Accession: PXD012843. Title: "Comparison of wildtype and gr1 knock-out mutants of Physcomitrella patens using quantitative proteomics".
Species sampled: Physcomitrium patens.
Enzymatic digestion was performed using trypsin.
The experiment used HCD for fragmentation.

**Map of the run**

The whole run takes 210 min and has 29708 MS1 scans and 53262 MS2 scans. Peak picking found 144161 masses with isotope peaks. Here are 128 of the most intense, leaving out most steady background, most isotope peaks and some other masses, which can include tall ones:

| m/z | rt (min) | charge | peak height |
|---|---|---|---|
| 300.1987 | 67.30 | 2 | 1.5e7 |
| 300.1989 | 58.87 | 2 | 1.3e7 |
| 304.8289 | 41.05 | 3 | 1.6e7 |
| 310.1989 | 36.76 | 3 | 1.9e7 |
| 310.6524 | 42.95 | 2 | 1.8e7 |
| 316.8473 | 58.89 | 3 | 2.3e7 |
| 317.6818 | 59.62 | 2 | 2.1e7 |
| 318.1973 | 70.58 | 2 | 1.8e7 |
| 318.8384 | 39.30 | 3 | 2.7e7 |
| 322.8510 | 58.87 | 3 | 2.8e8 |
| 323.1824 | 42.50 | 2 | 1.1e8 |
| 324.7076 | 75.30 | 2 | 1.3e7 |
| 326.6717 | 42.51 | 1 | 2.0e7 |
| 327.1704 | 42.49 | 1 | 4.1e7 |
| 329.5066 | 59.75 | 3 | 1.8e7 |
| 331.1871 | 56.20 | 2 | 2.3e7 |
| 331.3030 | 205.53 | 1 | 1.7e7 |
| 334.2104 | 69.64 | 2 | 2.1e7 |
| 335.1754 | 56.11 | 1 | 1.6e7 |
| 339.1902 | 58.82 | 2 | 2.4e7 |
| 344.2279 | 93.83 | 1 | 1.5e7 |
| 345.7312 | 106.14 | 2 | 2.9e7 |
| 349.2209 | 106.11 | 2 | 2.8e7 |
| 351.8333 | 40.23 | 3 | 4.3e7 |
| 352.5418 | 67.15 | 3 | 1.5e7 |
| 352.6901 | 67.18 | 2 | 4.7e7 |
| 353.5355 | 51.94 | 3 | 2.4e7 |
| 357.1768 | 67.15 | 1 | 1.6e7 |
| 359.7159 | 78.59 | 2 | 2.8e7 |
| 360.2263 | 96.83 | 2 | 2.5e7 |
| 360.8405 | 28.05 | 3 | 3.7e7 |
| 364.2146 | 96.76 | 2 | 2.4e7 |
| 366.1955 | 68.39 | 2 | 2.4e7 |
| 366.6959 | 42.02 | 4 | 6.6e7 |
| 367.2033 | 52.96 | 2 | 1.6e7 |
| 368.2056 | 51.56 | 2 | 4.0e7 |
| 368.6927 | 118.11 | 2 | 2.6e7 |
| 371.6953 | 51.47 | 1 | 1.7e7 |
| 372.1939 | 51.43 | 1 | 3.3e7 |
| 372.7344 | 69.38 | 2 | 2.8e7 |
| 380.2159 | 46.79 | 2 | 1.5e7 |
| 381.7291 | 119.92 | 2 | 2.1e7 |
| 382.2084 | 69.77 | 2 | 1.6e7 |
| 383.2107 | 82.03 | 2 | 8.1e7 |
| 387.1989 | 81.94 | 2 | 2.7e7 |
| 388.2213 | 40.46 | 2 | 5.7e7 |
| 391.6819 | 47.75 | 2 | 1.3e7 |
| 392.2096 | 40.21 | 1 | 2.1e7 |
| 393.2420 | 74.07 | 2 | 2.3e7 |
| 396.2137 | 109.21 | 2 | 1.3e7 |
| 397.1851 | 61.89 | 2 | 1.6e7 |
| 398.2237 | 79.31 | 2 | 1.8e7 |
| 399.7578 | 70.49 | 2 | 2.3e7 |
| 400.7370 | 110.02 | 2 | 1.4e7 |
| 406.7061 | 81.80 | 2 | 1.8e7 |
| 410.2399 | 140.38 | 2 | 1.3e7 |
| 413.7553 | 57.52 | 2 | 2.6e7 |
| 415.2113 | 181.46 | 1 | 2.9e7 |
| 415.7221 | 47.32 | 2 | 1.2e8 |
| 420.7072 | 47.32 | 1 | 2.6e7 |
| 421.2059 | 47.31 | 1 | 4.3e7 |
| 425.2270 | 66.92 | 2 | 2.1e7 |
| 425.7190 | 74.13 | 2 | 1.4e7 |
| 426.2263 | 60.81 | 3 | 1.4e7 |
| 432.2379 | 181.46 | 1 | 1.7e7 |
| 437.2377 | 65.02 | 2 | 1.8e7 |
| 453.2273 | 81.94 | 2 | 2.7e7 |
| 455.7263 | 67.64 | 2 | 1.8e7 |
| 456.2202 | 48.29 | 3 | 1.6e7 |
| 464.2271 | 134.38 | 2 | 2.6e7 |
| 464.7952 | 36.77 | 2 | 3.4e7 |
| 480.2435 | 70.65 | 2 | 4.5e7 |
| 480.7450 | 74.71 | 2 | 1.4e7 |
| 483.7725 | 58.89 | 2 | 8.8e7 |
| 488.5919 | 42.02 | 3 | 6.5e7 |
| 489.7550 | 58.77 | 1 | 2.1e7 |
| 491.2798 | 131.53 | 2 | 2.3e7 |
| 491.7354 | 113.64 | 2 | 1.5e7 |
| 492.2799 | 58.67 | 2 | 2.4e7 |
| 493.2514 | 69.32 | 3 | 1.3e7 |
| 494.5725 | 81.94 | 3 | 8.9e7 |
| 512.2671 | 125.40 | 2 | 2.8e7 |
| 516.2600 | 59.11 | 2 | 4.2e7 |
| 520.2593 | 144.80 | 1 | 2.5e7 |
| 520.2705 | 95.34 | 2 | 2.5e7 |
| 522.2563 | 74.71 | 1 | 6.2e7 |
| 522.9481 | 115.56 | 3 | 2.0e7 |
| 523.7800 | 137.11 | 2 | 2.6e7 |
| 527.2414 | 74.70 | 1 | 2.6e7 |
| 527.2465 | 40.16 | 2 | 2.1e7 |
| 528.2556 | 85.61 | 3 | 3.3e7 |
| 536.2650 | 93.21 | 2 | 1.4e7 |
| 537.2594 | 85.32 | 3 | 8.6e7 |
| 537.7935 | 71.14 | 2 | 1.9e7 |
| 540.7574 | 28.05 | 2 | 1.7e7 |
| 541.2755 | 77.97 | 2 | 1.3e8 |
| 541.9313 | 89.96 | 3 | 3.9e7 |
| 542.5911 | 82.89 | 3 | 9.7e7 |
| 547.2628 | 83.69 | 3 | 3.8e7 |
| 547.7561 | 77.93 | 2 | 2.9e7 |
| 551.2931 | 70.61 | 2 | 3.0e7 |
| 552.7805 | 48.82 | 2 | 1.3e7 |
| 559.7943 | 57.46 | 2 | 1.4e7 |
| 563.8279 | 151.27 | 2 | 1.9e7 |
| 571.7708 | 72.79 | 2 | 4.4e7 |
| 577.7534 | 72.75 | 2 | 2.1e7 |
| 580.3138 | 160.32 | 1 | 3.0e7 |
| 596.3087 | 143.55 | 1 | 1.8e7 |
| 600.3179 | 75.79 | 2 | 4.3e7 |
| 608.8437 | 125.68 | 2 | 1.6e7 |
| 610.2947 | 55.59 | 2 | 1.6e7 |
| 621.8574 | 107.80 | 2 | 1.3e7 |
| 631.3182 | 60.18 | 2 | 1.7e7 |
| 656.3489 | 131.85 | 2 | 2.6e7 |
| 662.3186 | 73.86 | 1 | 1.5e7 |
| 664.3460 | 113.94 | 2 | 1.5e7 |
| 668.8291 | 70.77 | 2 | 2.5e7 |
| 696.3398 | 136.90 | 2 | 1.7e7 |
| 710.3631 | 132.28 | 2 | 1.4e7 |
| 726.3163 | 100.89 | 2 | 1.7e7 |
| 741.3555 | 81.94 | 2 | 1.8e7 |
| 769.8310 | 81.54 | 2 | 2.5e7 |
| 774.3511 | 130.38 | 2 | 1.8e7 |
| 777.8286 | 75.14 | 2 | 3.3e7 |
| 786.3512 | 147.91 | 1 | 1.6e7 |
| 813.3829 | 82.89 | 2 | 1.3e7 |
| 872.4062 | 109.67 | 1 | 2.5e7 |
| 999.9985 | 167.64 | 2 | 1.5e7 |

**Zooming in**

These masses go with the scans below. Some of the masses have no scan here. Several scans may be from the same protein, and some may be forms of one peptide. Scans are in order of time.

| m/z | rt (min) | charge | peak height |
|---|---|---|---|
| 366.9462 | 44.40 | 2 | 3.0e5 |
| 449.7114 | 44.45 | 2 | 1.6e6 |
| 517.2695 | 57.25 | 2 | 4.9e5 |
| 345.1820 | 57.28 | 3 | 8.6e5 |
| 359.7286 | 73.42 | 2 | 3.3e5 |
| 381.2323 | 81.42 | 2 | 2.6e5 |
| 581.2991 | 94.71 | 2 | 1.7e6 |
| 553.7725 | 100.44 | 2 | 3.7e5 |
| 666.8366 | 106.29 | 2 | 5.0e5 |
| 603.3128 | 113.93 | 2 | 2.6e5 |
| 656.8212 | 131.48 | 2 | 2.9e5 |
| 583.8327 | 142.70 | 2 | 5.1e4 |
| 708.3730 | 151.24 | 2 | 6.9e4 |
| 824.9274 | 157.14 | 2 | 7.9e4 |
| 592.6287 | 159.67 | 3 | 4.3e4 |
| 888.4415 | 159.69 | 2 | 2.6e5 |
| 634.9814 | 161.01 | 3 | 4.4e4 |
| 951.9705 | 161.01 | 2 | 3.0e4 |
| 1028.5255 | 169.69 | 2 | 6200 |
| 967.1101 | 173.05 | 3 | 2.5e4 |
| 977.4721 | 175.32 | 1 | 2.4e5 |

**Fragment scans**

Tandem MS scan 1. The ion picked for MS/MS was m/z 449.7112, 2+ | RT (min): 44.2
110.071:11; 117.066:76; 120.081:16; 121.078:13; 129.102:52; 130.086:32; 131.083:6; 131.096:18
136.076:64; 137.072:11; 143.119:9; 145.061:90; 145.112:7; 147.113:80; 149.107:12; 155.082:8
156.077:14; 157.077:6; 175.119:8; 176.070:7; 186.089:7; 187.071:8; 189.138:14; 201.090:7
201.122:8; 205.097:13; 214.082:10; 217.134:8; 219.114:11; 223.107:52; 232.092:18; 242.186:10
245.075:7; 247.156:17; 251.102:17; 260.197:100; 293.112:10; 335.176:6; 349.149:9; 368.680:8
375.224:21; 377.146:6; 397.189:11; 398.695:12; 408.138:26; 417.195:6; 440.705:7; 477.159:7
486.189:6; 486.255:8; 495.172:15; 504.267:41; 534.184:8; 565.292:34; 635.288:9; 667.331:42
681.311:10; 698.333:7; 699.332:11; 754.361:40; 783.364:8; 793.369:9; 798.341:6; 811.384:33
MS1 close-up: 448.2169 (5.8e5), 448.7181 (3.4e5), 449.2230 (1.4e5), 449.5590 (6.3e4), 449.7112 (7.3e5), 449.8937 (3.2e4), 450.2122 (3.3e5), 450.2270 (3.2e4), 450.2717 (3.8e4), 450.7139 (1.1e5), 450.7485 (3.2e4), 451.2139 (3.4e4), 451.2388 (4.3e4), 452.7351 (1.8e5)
Interpreted peaks: 147.113 -> y1, 260.197 -> y2, 375.224 -> y3, 504.267 -> y4, 667.331 -> y5, 754.361 -> y6, 811.384 -> y7, 145.061 -> b2, 232.092 -> b3, 129.102 -> y1-H2O, 130.086 -> y1-NH3, 242.186 -> y2-H2O, 486.255 -> y4-H2O, 368.680 -> y6-H2O 2+, 793.369 -> y7-H2O, 397.189 -> y7-H2O 2+, 214.082 -> b3-H2O, 377.146 -> b4-H2O, 117.066 -> a2, 440.705 -> precursor-H2O 2+, 223.107 -> internal SY-CO, 245.075 -> internal ED, 251.102 -> internal SY, 293.112 -> internal YE, 408.138 -> internal YED, 495.172 -> internal SYED, 136.076 -> immonium Y
Leading candidate: SGSYEDIK - 0.99

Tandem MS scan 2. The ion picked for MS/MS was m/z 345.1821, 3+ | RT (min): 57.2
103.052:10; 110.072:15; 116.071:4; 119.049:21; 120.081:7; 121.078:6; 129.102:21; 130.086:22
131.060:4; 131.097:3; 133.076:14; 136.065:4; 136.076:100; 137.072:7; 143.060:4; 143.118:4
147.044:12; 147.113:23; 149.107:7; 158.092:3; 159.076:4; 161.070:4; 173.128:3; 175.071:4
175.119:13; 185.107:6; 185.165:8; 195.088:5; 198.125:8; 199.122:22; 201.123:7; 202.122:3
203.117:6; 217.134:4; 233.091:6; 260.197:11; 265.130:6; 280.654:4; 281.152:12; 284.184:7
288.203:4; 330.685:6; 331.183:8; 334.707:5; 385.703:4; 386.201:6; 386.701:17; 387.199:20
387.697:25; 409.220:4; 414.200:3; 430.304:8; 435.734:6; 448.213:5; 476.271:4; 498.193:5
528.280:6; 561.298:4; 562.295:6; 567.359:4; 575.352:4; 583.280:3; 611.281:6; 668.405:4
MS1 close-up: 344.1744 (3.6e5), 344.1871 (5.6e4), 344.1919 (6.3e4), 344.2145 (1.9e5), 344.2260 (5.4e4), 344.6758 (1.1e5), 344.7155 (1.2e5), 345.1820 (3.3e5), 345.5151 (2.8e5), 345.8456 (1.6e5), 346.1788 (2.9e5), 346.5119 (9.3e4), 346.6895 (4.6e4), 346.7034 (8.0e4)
Interpreted peaks: 147.113 -> y1, 260.197 -> y2, 430.304 -> y4, 567.359 -> y5, 284.184 -> y5 2+, 668.405 -> y6, 334.707 -> y6 2+, 435.734 -> y8 2+, 129.102 -> y1-H2O, 130.086 -> y1-NH3, 409.220 -> internal THGL, 110.072 -> immonium H, 136.076 -> immonium Y
Leading candidate: YDSTHGLLK - 0.99

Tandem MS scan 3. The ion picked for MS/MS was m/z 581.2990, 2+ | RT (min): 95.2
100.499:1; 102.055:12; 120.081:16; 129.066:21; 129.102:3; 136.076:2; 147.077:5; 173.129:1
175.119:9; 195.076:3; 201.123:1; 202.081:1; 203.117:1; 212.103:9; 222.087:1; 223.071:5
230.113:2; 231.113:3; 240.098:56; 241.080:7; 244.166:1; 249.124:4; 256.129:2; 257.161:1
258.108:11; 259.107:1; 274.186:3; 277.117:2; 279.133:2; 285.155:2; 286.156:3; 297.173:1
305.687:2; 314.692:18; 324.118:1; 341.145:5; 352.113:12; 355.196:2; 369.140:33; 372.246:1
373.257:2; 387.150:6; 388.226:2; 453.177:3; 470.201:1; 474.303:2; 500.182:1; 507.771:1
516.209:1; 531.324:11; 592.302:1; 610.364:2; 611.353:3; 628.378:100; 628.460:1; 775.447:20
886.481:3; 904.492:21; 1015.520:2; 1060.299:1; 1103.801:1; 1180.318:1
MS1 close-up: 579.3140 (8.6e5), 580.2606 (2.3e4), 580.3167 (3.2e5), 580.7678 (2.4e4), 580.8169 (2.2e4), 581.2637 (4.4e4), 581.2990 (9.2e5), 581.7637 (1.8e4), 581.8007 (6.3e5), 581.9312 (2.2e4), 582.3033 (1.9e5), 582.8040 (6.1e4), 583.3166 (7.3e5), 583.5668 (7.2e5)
Interpreted peaks: 175.119 -> y1, 274.186 -> y2, 373.257 -> y3, 474.303 -> y4, 531.324 -> y5, 628.378 -> y6, 314.692 -> y6 2+, 775.447 -> y7, 388.226 -> y7 2+, 904.492 -> y8, 258.108 -> b2, 387.150 -> b3, 257.161 -> y2-NH3, 610.364 -> y6-H2O, 611.353 -> y6-NH3, 305.687 -> y6-H2O 2+, 886.481 -> y8-H2O, 1015.520 -> y9-NH3, 507.771 -> y9-H2O 2+, 240.098 -> b2-H2O, 241.080 -> b2-NH3, 369.140 -> b3-H2O, 516.209 -> b4-H2O, 102.055 -> a1, 230.113 -> a2, 173.129 -> internal TV-CO, 201.123 -> internal TV, 249.124 -> internal EF-CO, 256.129 -> internal PGT, 259.107 -> internal EF-H2O, 277.117 -> internal EF, 355.196 -> internal PGTV, 120.081 -> immonium F
Leading candidate: EQEFPGTVVR - 0.99

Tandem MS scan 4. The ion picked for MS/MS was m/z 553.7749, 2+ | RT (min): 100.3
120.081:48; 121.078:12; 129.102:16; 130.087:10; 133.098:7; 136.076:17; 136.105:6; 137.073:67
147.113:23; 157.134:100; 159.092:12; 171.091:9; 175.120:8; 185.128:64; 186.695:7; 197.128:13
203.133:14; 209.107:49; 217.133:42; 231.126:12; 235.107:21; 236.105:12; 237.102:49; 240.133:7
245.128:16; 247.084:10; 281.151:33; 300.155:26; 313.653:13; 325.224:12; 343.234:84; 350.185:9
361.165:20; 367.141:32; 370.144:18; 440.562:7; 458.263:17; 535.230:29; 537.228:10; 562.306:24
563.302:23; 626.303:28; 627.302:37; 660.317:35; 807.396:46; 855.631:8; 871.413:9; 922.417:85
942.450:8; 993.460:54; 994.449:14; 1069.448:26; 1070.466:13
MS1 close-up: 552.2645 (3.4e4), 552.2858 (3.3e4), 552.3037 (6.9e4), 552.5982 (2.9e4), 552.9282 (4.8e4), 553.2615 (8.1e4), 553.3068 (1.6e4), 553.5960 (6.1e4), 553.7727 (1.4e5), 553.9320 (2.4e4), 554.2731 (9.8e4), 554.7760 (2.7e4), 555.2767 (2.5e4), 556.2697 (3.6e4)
Interpreted peaks: 147.113 -> y1, 343.234 -> y3, 458.263 -> y4, 660.317 -> y6, 807.396 -> y7, 922.417 -> y8, 993.460 -> y9, 185.128 -> b2, 300.155 -> b3, 129.102 -> y1-H2O, 130.087 -> y1-NH3, 325.224 -> y3-H2O, 157.134 -> a2, 197.128 -> internal PV, 235.107 -> internal FS, 120.081 -> immonium F
Leading candidate: LADFSDDPVK - 0.99

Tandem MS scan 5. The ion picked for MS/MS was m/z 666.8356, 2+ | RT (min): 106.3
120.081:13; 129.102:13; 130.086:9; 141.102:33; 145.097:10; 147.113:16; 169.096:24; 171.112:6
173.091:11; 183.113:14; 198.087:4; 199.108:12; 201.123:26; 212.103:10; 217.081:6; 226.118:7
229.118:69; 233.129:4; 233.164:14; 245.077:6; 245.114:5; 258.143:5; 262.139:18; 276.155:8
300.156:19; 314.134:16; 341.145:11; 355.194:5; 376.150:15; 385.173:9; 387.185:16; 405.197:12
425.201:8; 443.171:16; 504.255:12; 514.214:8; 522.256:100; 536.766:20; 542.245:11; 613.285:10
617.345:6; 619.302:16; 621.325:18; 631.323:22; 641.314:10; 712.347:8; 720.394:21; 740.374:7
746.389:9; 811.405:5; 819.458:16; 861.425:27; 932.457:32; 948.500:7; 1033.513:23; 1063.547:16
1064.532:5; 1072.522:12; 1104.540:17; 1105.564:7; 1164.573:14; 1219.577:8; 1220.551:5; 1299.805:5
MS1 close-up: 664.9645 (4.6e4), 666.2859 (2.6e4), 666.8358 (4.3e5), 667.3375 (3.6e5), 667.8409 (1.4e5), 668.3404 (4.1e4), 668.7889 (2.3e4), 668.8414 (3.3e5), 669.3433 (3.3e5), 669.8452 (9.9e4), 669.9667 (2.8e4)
Interpreted peaks: 147.113 -> y1, 262.139 -> y2, 425.201 -> y3, 522.256 -> y4, 621.325 -> y5, 720.394 -> y6, 819.458 -> y7, 948.500 -> y8, 1063.547 -> y9, 1164.573 -> y10, 631.323 -> y11 2+, 169.096 -> b2, 385.173 -> b4, 514.214 -> b5, 613.285 -> b6, 712.347 -> b7, 811.405 -> b8, 129.102 -> y1-H2O, 130.086 -> y1-NH3, 245.114 -> y2-NH3, 504.255 -> y4-H2O, 141.102 -> a2, 314.134 -> internal PTD, 376.150 -> internal PYD, 542.245 -> internal PTDEV, 641.314 -> internal PTDEVV
Leading candidate: APTDEVVVPYDK - 0.99

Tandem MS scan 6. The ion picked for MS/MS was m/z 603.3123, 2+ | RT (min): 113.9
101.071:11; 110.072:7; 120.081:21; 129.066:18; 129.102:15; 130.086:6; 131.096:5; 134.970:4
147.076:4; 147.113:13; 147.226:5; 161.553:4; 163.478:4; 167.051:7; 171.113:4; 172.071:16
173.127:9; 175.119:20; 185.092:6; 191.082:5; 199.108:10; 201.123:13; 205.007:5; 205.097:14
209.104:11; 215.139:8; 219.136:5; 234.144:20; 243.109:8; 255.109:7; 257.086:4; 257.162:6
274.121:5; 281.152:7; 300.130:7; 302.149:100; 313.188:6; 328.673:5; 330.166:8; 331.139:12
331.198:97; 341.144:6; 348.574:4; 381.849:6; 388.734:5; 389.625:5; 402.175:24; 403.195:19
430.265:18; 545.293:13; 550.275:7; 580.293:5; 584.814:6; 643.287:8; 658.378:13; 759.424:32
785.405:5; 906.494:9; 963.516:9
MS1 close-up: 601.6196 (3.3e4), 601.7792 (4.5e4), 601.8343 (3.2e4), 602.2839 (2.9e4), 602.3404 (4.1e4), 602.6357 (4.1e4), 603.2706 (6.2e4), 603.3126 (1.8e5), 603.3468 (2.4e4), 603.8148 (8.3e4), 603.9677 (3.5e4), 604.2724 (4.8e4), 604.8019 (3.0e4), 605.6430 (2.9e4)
Interpreted peaks: 147.113 -> y1, 234.144 -> y2, 331.198 -> y3, 430.265 -> y4, 545.293 -> y5, 658.378 -> y6, 759.424 -> y7, 906.494 -> y8, 963.516 -> y9, 129.066 -> b2, 243.109 -> b3, 300.130 -> b4, 129.102 -> y1-H2O, 130.086 -> y1-NH3, 313.188 -> y3-H2O, 101.071 -> a2, 172.071 -> internal GN, 185.092 -> internal PS, 205.097 -> internal GF, 215.139 -> internal TL, 330.166 -> internal TLD, 120.081 -> immonium F
Leading candidate: AGNGFTLDVPSK - 0.99

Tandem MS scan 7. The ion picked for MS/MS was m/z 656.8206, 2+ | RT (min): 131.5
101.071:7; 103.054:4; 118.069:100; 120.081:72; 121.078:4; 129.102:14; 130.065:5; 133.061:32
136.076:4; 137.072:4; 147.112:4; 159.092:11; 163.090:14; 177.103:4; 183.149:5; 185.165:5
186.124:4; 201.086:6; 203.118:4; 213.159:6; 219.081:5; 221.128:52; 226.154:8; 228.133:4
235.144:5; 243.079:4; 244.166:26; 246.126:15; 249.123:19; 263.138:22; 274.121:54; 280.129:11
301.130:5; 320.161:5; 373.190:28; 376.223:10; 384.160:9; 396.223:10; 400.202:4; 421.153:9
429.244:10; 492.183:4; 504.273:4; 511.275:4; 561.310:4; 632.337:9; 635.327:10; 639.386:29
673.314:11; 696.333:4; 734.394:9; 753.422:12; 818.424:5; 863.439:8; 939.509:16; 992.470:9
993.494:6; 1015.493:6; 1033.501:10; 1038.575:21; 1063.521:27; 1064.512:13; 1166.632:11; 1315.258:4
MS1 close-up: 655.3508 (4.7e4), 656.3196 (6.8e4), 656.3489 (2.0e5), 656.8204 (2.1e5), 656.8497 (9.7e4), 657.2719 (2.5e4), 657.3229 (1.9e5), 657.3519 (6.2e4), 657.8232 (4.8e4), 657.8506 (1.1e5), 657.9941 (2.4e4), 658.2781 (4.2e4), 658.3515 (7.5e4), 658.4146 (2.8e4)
Interpreted peaks: 133.061 -> y1, 280.129 -> y2, 504.273 -> b4, 561.310 -> b5, 632.337 -> b6, 818.424 -> b7, 1033.501 -> b9, 1015.493 -> b9-H2O, 120.081 -> immonium F, 159.092 -> immonium W
Leading candidate: KFVEGAWNTFN - 0.80

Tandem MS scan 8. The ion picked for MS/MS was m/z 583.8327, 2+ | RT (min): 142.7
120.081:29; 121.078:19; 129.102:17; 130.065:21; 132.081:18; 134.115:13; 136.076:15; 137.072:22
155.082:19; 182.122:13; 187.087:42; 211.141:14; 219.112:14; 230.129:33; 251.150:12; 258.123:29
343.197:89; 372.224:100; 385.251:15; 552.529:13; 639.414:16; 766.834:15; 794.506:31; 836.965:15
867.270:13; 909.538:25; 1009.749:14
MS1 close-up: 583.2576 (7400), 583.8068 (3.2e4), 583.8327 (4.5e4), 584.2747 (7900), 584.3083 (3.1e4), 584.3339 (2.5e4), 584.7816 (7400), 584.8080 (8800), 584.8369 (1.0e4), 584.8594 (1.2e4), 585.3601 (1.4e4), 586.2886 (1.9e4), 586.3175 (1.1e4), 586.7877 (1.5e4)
Interpreted peaks: 372.224 -> y4, 794.506 -> y8, 909.538 -> y9, 258.123 -> b2, 129.102 -> y1-H2O, 230.129 -> a2
Leading candidate: AWDPILVPGAK - 0.90

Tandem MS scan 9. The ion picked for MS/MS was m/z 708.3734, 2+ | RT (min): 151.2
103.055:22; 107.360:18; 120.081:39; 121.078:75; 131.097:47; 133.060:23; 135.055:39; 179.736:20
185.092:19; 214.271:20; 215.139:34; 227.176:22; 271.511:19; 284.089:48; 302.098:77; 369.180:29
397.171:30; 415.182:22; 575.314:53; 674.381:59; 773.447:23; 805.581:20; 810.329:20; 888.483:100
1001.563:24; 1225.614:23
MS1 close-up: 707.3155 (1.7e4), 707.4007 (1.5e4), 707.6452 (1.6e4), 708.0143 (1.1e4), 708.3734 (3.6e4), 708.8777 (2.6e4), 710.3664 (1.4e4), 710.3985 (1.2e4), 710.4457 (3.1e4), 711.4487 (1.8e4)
Interpreted peaks: 575.314 -> y6, 674.381 -> y7, 773.447 -> y8, 888.483 -> y9, 1001.563 -> y10, 302.098 -> b3, 415.182 -> b4, 284.089 -> b3-H2O, 397.171 -> b4-H2O, 227.176 -> internal LI
Leading candidate: EGDLIDVVGNSIGK - 0.90

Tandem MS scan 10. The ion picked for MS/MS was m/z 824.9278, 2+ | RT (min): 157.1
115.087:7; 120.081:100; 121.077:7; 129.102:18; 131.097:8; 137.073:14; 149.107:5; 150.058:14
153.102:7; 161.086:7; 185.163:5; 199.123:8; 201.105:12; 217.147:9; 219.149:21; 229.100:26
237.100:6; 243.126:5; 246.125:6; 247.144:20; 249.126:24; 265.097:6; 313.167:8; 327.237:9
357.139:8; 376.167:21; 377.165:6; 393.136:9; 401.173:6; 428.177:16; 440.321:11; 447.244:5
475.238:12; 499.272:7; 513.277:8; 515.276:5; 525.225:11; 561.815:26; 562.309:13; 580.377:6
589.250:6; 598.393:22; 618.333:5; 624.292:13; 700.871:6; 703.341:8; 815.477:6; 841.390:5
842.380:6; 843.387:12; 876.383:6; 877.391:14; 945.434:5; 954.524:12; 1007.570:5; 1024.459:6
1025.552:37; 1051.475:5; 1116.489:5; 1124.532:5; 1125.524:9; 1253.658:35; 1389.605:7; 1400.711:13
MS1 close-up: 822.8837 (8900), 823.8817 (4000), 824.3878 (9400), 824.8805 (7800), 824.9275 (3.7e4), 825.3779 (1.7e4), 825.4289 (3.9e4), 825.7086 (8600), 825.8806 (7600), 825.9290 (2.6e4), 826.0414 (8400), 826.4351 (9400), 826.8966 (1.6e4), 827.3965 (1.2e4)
Interpreted peaks: 150.058 -> y1, 249.126 -> y2, 624.292 -> y5, 1051.475 -> y10, 327.237 -> b3, 440.321 -> b4, 598.393 -> b6, 954.524 -> b10, 1025.552 -> b11, 513.277 -> b11 2+, 561.815 -> b12 2+, 1253.658 -> b13, 1400.711 -> b14, 700.871 -> b14 2+, 580.377 -> b6-H2O, 1007.570 -> b11-H2O, 618.333 -> b13-H2O 2+, 201.105 -> internal PM-CO, 219.149 -> internal FV-CO, 229.100 -> internal PM, 247.144 -> internal FV, 357.139 -> internal PSGD, 376.167 -> internal PMF, 428.177 -> internal PSGDA, 475.238 -> internal PMFV, 120.081 -> immonium F
Leading candidate: KVVISAPSGDAPMFVM - 0.99

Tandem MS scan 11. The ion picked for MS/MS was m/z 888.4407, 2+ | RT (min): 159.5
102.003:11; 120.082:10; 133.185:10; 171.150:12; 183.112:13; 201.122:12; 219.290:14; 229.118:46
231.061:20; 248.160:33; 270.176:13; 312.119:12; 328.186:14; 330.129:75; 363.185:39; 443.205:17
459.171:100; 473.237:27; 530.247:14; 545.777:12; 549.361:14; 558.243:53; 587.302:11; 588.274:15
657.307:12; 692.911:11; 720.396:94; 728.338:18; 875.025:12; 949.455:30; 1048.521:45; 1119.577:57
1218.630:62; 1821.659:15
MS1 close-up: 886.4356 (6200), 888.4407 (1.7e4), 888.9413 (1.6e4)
Interpreted peaks: 248.160 -> y2, 363.185 -> y3, 720.396 -> y6, 949.455 -> y8, 1048.521 -> y9, 1119.577 -> y10, 1218.630 -> y11, 231.061 -> b2, 330.129 -> b3, 459.171 -> b4, 558.243 -> b5, 657.307 -> b6, 728.338 -> b7, 312.119 -> b3-H2O, 530.247 -> a5, 201.122 -> internal VE-CO, 229.118 -> internal VE, 328.186 -> internal VEV, 473.237 -> internal DPFI, 120.082 -> immonium F
Leading candidate: DDVEVVAVNDPFIDTK - 0.99

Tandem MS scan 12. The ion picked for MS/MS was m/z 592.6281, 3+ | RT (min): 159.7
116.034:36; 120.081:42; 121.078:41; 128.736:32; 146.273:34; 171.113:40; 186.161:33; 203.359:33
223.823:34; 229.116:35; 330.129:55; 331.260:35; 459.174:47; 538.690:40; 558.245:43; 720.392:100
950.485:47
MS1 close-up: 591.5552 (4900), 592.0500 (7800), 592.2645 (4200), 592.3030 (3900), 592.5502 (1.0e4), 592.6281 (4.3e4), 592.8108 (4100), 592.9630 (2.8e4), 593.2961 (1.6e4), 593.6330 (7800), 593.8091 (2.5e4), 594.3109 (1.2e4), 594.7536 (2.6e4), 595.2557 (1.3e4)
The same neutral mass as scan 11, at another charge and at about the same time. Recurring here: that scan's b3, b4, b5 and y6.
Interpreted peaks: 720.392 -> y6, 330.129 -> b3, 459.174 -> b4, 558.245 -> b5, 120.081 -> immonium F
Leading candidate: DDVEVVAVNDPFIDTK - 0.90

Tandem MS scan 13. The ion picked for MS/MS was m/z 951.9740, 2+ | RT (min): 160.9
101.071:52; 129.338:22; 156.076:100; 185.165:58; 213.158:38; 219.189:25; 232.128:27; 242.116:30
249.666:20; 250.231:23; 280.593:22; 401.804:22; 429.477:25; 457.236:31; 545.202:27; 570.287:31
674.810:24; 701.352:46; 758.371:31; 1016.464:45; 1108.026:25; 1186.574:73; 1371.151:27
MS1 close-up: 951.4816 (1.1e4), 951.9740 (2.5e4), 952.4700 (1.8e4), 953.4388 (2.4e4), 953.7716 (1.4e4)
Interpreted peaks: 156.076 -> y1, 457.236 -> y4, 701.352 -> y6, 758.371 -> y7, 1016.464 -> y9, 1186.574 -> y11, 213.158 -> b2, 570.287 -> b5, 185.165 -> a2, 101.071 -> immonium Q
Leading candidate: VIQDNFGIEEGLMTTVH - 0.90

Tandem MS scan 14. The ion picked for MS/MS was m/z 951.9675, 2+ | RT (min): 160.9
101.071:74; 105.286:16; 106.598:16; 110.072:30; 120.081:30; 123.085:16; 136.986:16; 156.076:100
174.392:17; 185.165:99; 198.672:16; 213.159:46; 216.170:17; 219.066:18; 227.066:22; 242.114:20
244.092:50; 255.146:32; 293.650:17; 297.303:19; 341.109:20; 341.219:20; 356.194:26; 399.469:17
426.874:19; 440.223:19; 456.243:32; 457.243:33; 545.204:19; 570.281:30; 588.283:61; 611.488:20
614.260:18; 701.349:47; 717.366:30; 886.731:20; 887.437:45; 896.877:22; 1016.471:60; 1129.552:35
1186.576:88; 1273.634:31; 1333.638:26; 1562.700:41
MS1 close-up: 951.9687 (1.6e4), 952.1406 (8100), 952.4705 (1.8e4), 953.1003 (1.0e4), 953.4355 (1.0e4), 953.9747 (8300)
The same precursor as scan 13 and at about the same time. The peaks in common include that scan's b2, b5, y1, y4, y9 and y11.
Interpreted peaks: 156.076 -> y1, 255.146 -> y2, 356.194 -> y3, 457.243 -> y4, 588.283 -> y5, 887.437 -> y8, 1016.471 -> y9, 1129.552 -> y10, 1186.576 -> y11, 1333.638 -> y12, 1562.700 -> y14, 213.159 -> b2, 341.219 -> b3, 456.243 -> b4, 570.281 -> b5, 717.366 -> b6, 185.165 -> a2, 244.092 -> internal QD, 101.071 -> immonium Q, 110.072 -> immonium H, 120.081 -> immonium F
Leading candidate: VIQDNFGIEEGLMTTVH - 0.99

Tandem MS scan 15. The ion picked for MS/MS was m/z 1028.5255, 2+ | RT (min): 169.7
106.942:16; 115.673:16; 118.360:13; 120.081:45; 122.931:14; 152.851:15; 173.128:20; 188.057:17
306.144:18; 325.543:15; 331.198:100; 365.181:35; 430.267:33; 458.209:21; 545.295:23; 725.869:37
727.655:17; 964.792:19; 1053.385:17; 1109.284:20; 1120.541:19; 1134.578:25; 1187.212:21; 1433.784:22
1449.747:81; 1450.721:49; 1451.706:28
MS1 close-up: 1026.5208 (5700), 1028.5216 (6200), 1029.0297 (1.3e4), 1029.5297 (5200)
Compared with scan 6, this peptide measures about 850.43 Da heavier. Shared peaks include that scan's y3, y4 and y5.
Interpreted peaks: 331.198 -> y3, 430.267 -> y4, 545.295 -> y5, 1134.578 -> y11, 1449.747 -> y14, 173.128 -> a2, 306.144 -> internal TGF, 120.081 -> immonium F
Leading candidate: ISTGFTPFAGNGFTLDVPSK - 0.90

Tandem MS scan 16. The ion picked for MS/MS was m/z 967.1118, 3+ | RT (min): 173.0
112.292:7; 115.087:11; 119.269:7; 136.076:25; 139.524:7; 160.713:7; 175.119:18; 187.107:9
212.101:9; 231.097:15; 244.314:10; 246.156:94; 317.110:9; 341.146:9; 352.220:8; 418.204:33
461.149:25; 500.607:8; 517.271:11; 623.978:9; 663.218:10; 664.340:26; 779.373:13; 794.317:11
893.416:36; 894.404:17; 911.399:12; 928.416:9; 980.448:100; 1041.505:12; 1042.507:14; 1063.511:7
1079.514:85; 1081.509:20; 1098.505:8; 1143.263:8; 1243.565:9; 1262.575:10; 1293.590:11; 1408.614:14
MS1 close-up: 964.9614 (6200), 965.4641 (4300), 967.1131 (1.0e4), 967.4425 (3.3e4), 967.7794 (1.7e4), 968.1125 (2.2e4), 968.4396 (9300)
Interpreted peaks: 175.119 -> y1, 246.156 -> y2, 418.204 -> y4, 517.271 -> y5, 664.340 -> y6, 779.373 -> y7, 893.416 -> y8, 980.448 -> y9, 1079.514 -> y10, 1293.590 -> y12, 1408.614 -> y13, 928.416 -> b10, 1041.505 -> b11, 1098.505 -> b12, 1262.575 -> y24-NH3 2+, 212.101 -> b3-H2O, 341.146 -> b4-H2O, 911.399 -> b10-NH3, 1081.509 -> b12-NH3, 1243.565 -> b13-H2O, 115.087 -> a2, 187.107 -> internal VS, 231.097 -> internal TE, 317.110 -> internal SND, 461.149 -> internal TEDD, 136.076 -> immonium Y, 1042.507 -> b11 iso1
Leading candidate: AASEGPMNGILGYTEDDVVSNDFVGDAR - 0.99

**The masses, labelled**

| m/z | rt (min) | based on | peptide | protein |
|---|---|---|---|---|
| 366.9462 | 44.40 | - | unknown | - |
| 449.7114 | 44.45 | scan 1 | SGSYEDIK | Glyceraldehyde-3-phosphate dehydrogenase (A0A2K1KDS4) |
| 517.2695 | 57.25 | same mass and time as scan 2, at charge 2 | YDSTHGLLK | Glyceraldehyde-3-phosphate dehydrogenase (A0A2K1KDS4) |
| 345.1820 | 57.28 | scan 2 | YDSTHGLLK | Glyceraldehyde-3-phosphate dehydrogenase (A0A2K1KDS4) |
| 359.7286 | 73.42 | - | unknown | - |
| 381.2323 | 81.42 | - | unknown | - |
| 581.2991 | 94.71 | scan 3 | EQEFPGTVVR | 23 kDa subunit of oxygen evolving system of photosystem II (A9SG93) |
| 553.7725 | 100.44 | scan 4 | LADFSDDPVK | UTP--glucose-1-phosphate uridylyltransferase (A9S087) |
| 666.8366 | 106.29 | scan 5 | APTDEVVVPYDK | UTP--glucose-1-phosphate uridylyltransferase (A9S087) |
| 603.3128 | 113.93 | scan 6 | AGNGFTLDVPSK | 23 kDa subunit of oxygen evolving system of photosystem II (A9SG93) |
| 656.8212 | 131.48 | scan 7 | KFVEGAWNTFN (uncertain) | 23 kDa subunit of oxygen evolving system of photosystem II (A9SG93), if the peptide is right |
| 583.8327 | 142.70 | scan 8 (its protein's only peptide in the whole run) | AWDPILVPGAK | AB hydrolase-1 domain-containing protein (A9TIX9) (rests on one peptide) |
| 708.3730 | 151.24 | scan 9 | EGDLIDVVGNSIGK | a variant or close relative of Large ribosomal subunit protein uL3c (A0A2K1KHG4) |
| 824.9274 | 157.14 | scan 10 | KVVISAPSGDAPMFVM | Glyceraldehyde-3-phosphate dehydrogenase (A0A2K1KDS4) |
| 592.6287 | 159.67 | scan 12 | DDVEVVAVNDPFIDTK | Glyceraldehyde-3-phosphate dehydrogenase (A0A2K1KDS4) |
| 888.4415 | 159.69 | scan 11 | DDVEVVAVNDPFIDTK | Glyceraldehyde-3-phosphate dehydrogenase (A0A2K1KDS4) |
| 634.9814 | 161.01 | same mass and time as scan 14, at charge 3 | VIQDNFGIEEGLMTTVH | Glyceraldehyde-3-phosphate dehydrogenase (A0A2K1KDS4) |
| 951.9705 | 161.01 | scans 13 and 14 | VIQDNFGIEEGLMTTVH | Glyceraldehyde-3-phosphate dehydrogenase (A0A2K1KDS4) |
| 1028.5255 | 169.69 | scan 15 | ISTGFTPFAGNGFTLDVPSK | 23 kDa subunit of oxygen evolving system of photosystem II (A9SG93) |
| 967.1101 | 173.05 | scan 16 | AASEGPMNGILGYTEDDVVSNDFVGDAR | Glyceraldehyde-3-phosphate dehydrogenase (A0A2K1KDS4) |
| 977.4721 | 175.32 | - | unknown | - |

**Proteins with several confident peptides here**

- Scans 1, 2, 10, 11, 12, 13, 14 and 16: 6 peptides of Glyceraldehyde-3-phosphate dehydrogenase (LOC112283220, A0A2K1KDS4). These scans cover residues 116-131, 139-147, 209-224, 254-270, 343-350 and 355-382 of its 430 residues.
- Scans 3, 6 and 15: 3 peptides of 23 kDa subunit of oxygen evolving system of photosystem II (LOC112284805, A9SG93). These scans cover residues 97-116 and 122-131 of its 269 residues. Scan 7 may belong here too.
- Scans 4 and 5: 2 peptides of UTP--glucose-1-phosphate uridylyltransferase (LOC112288713, A9S087). These scans cover residues 60-81 of its 474 residues.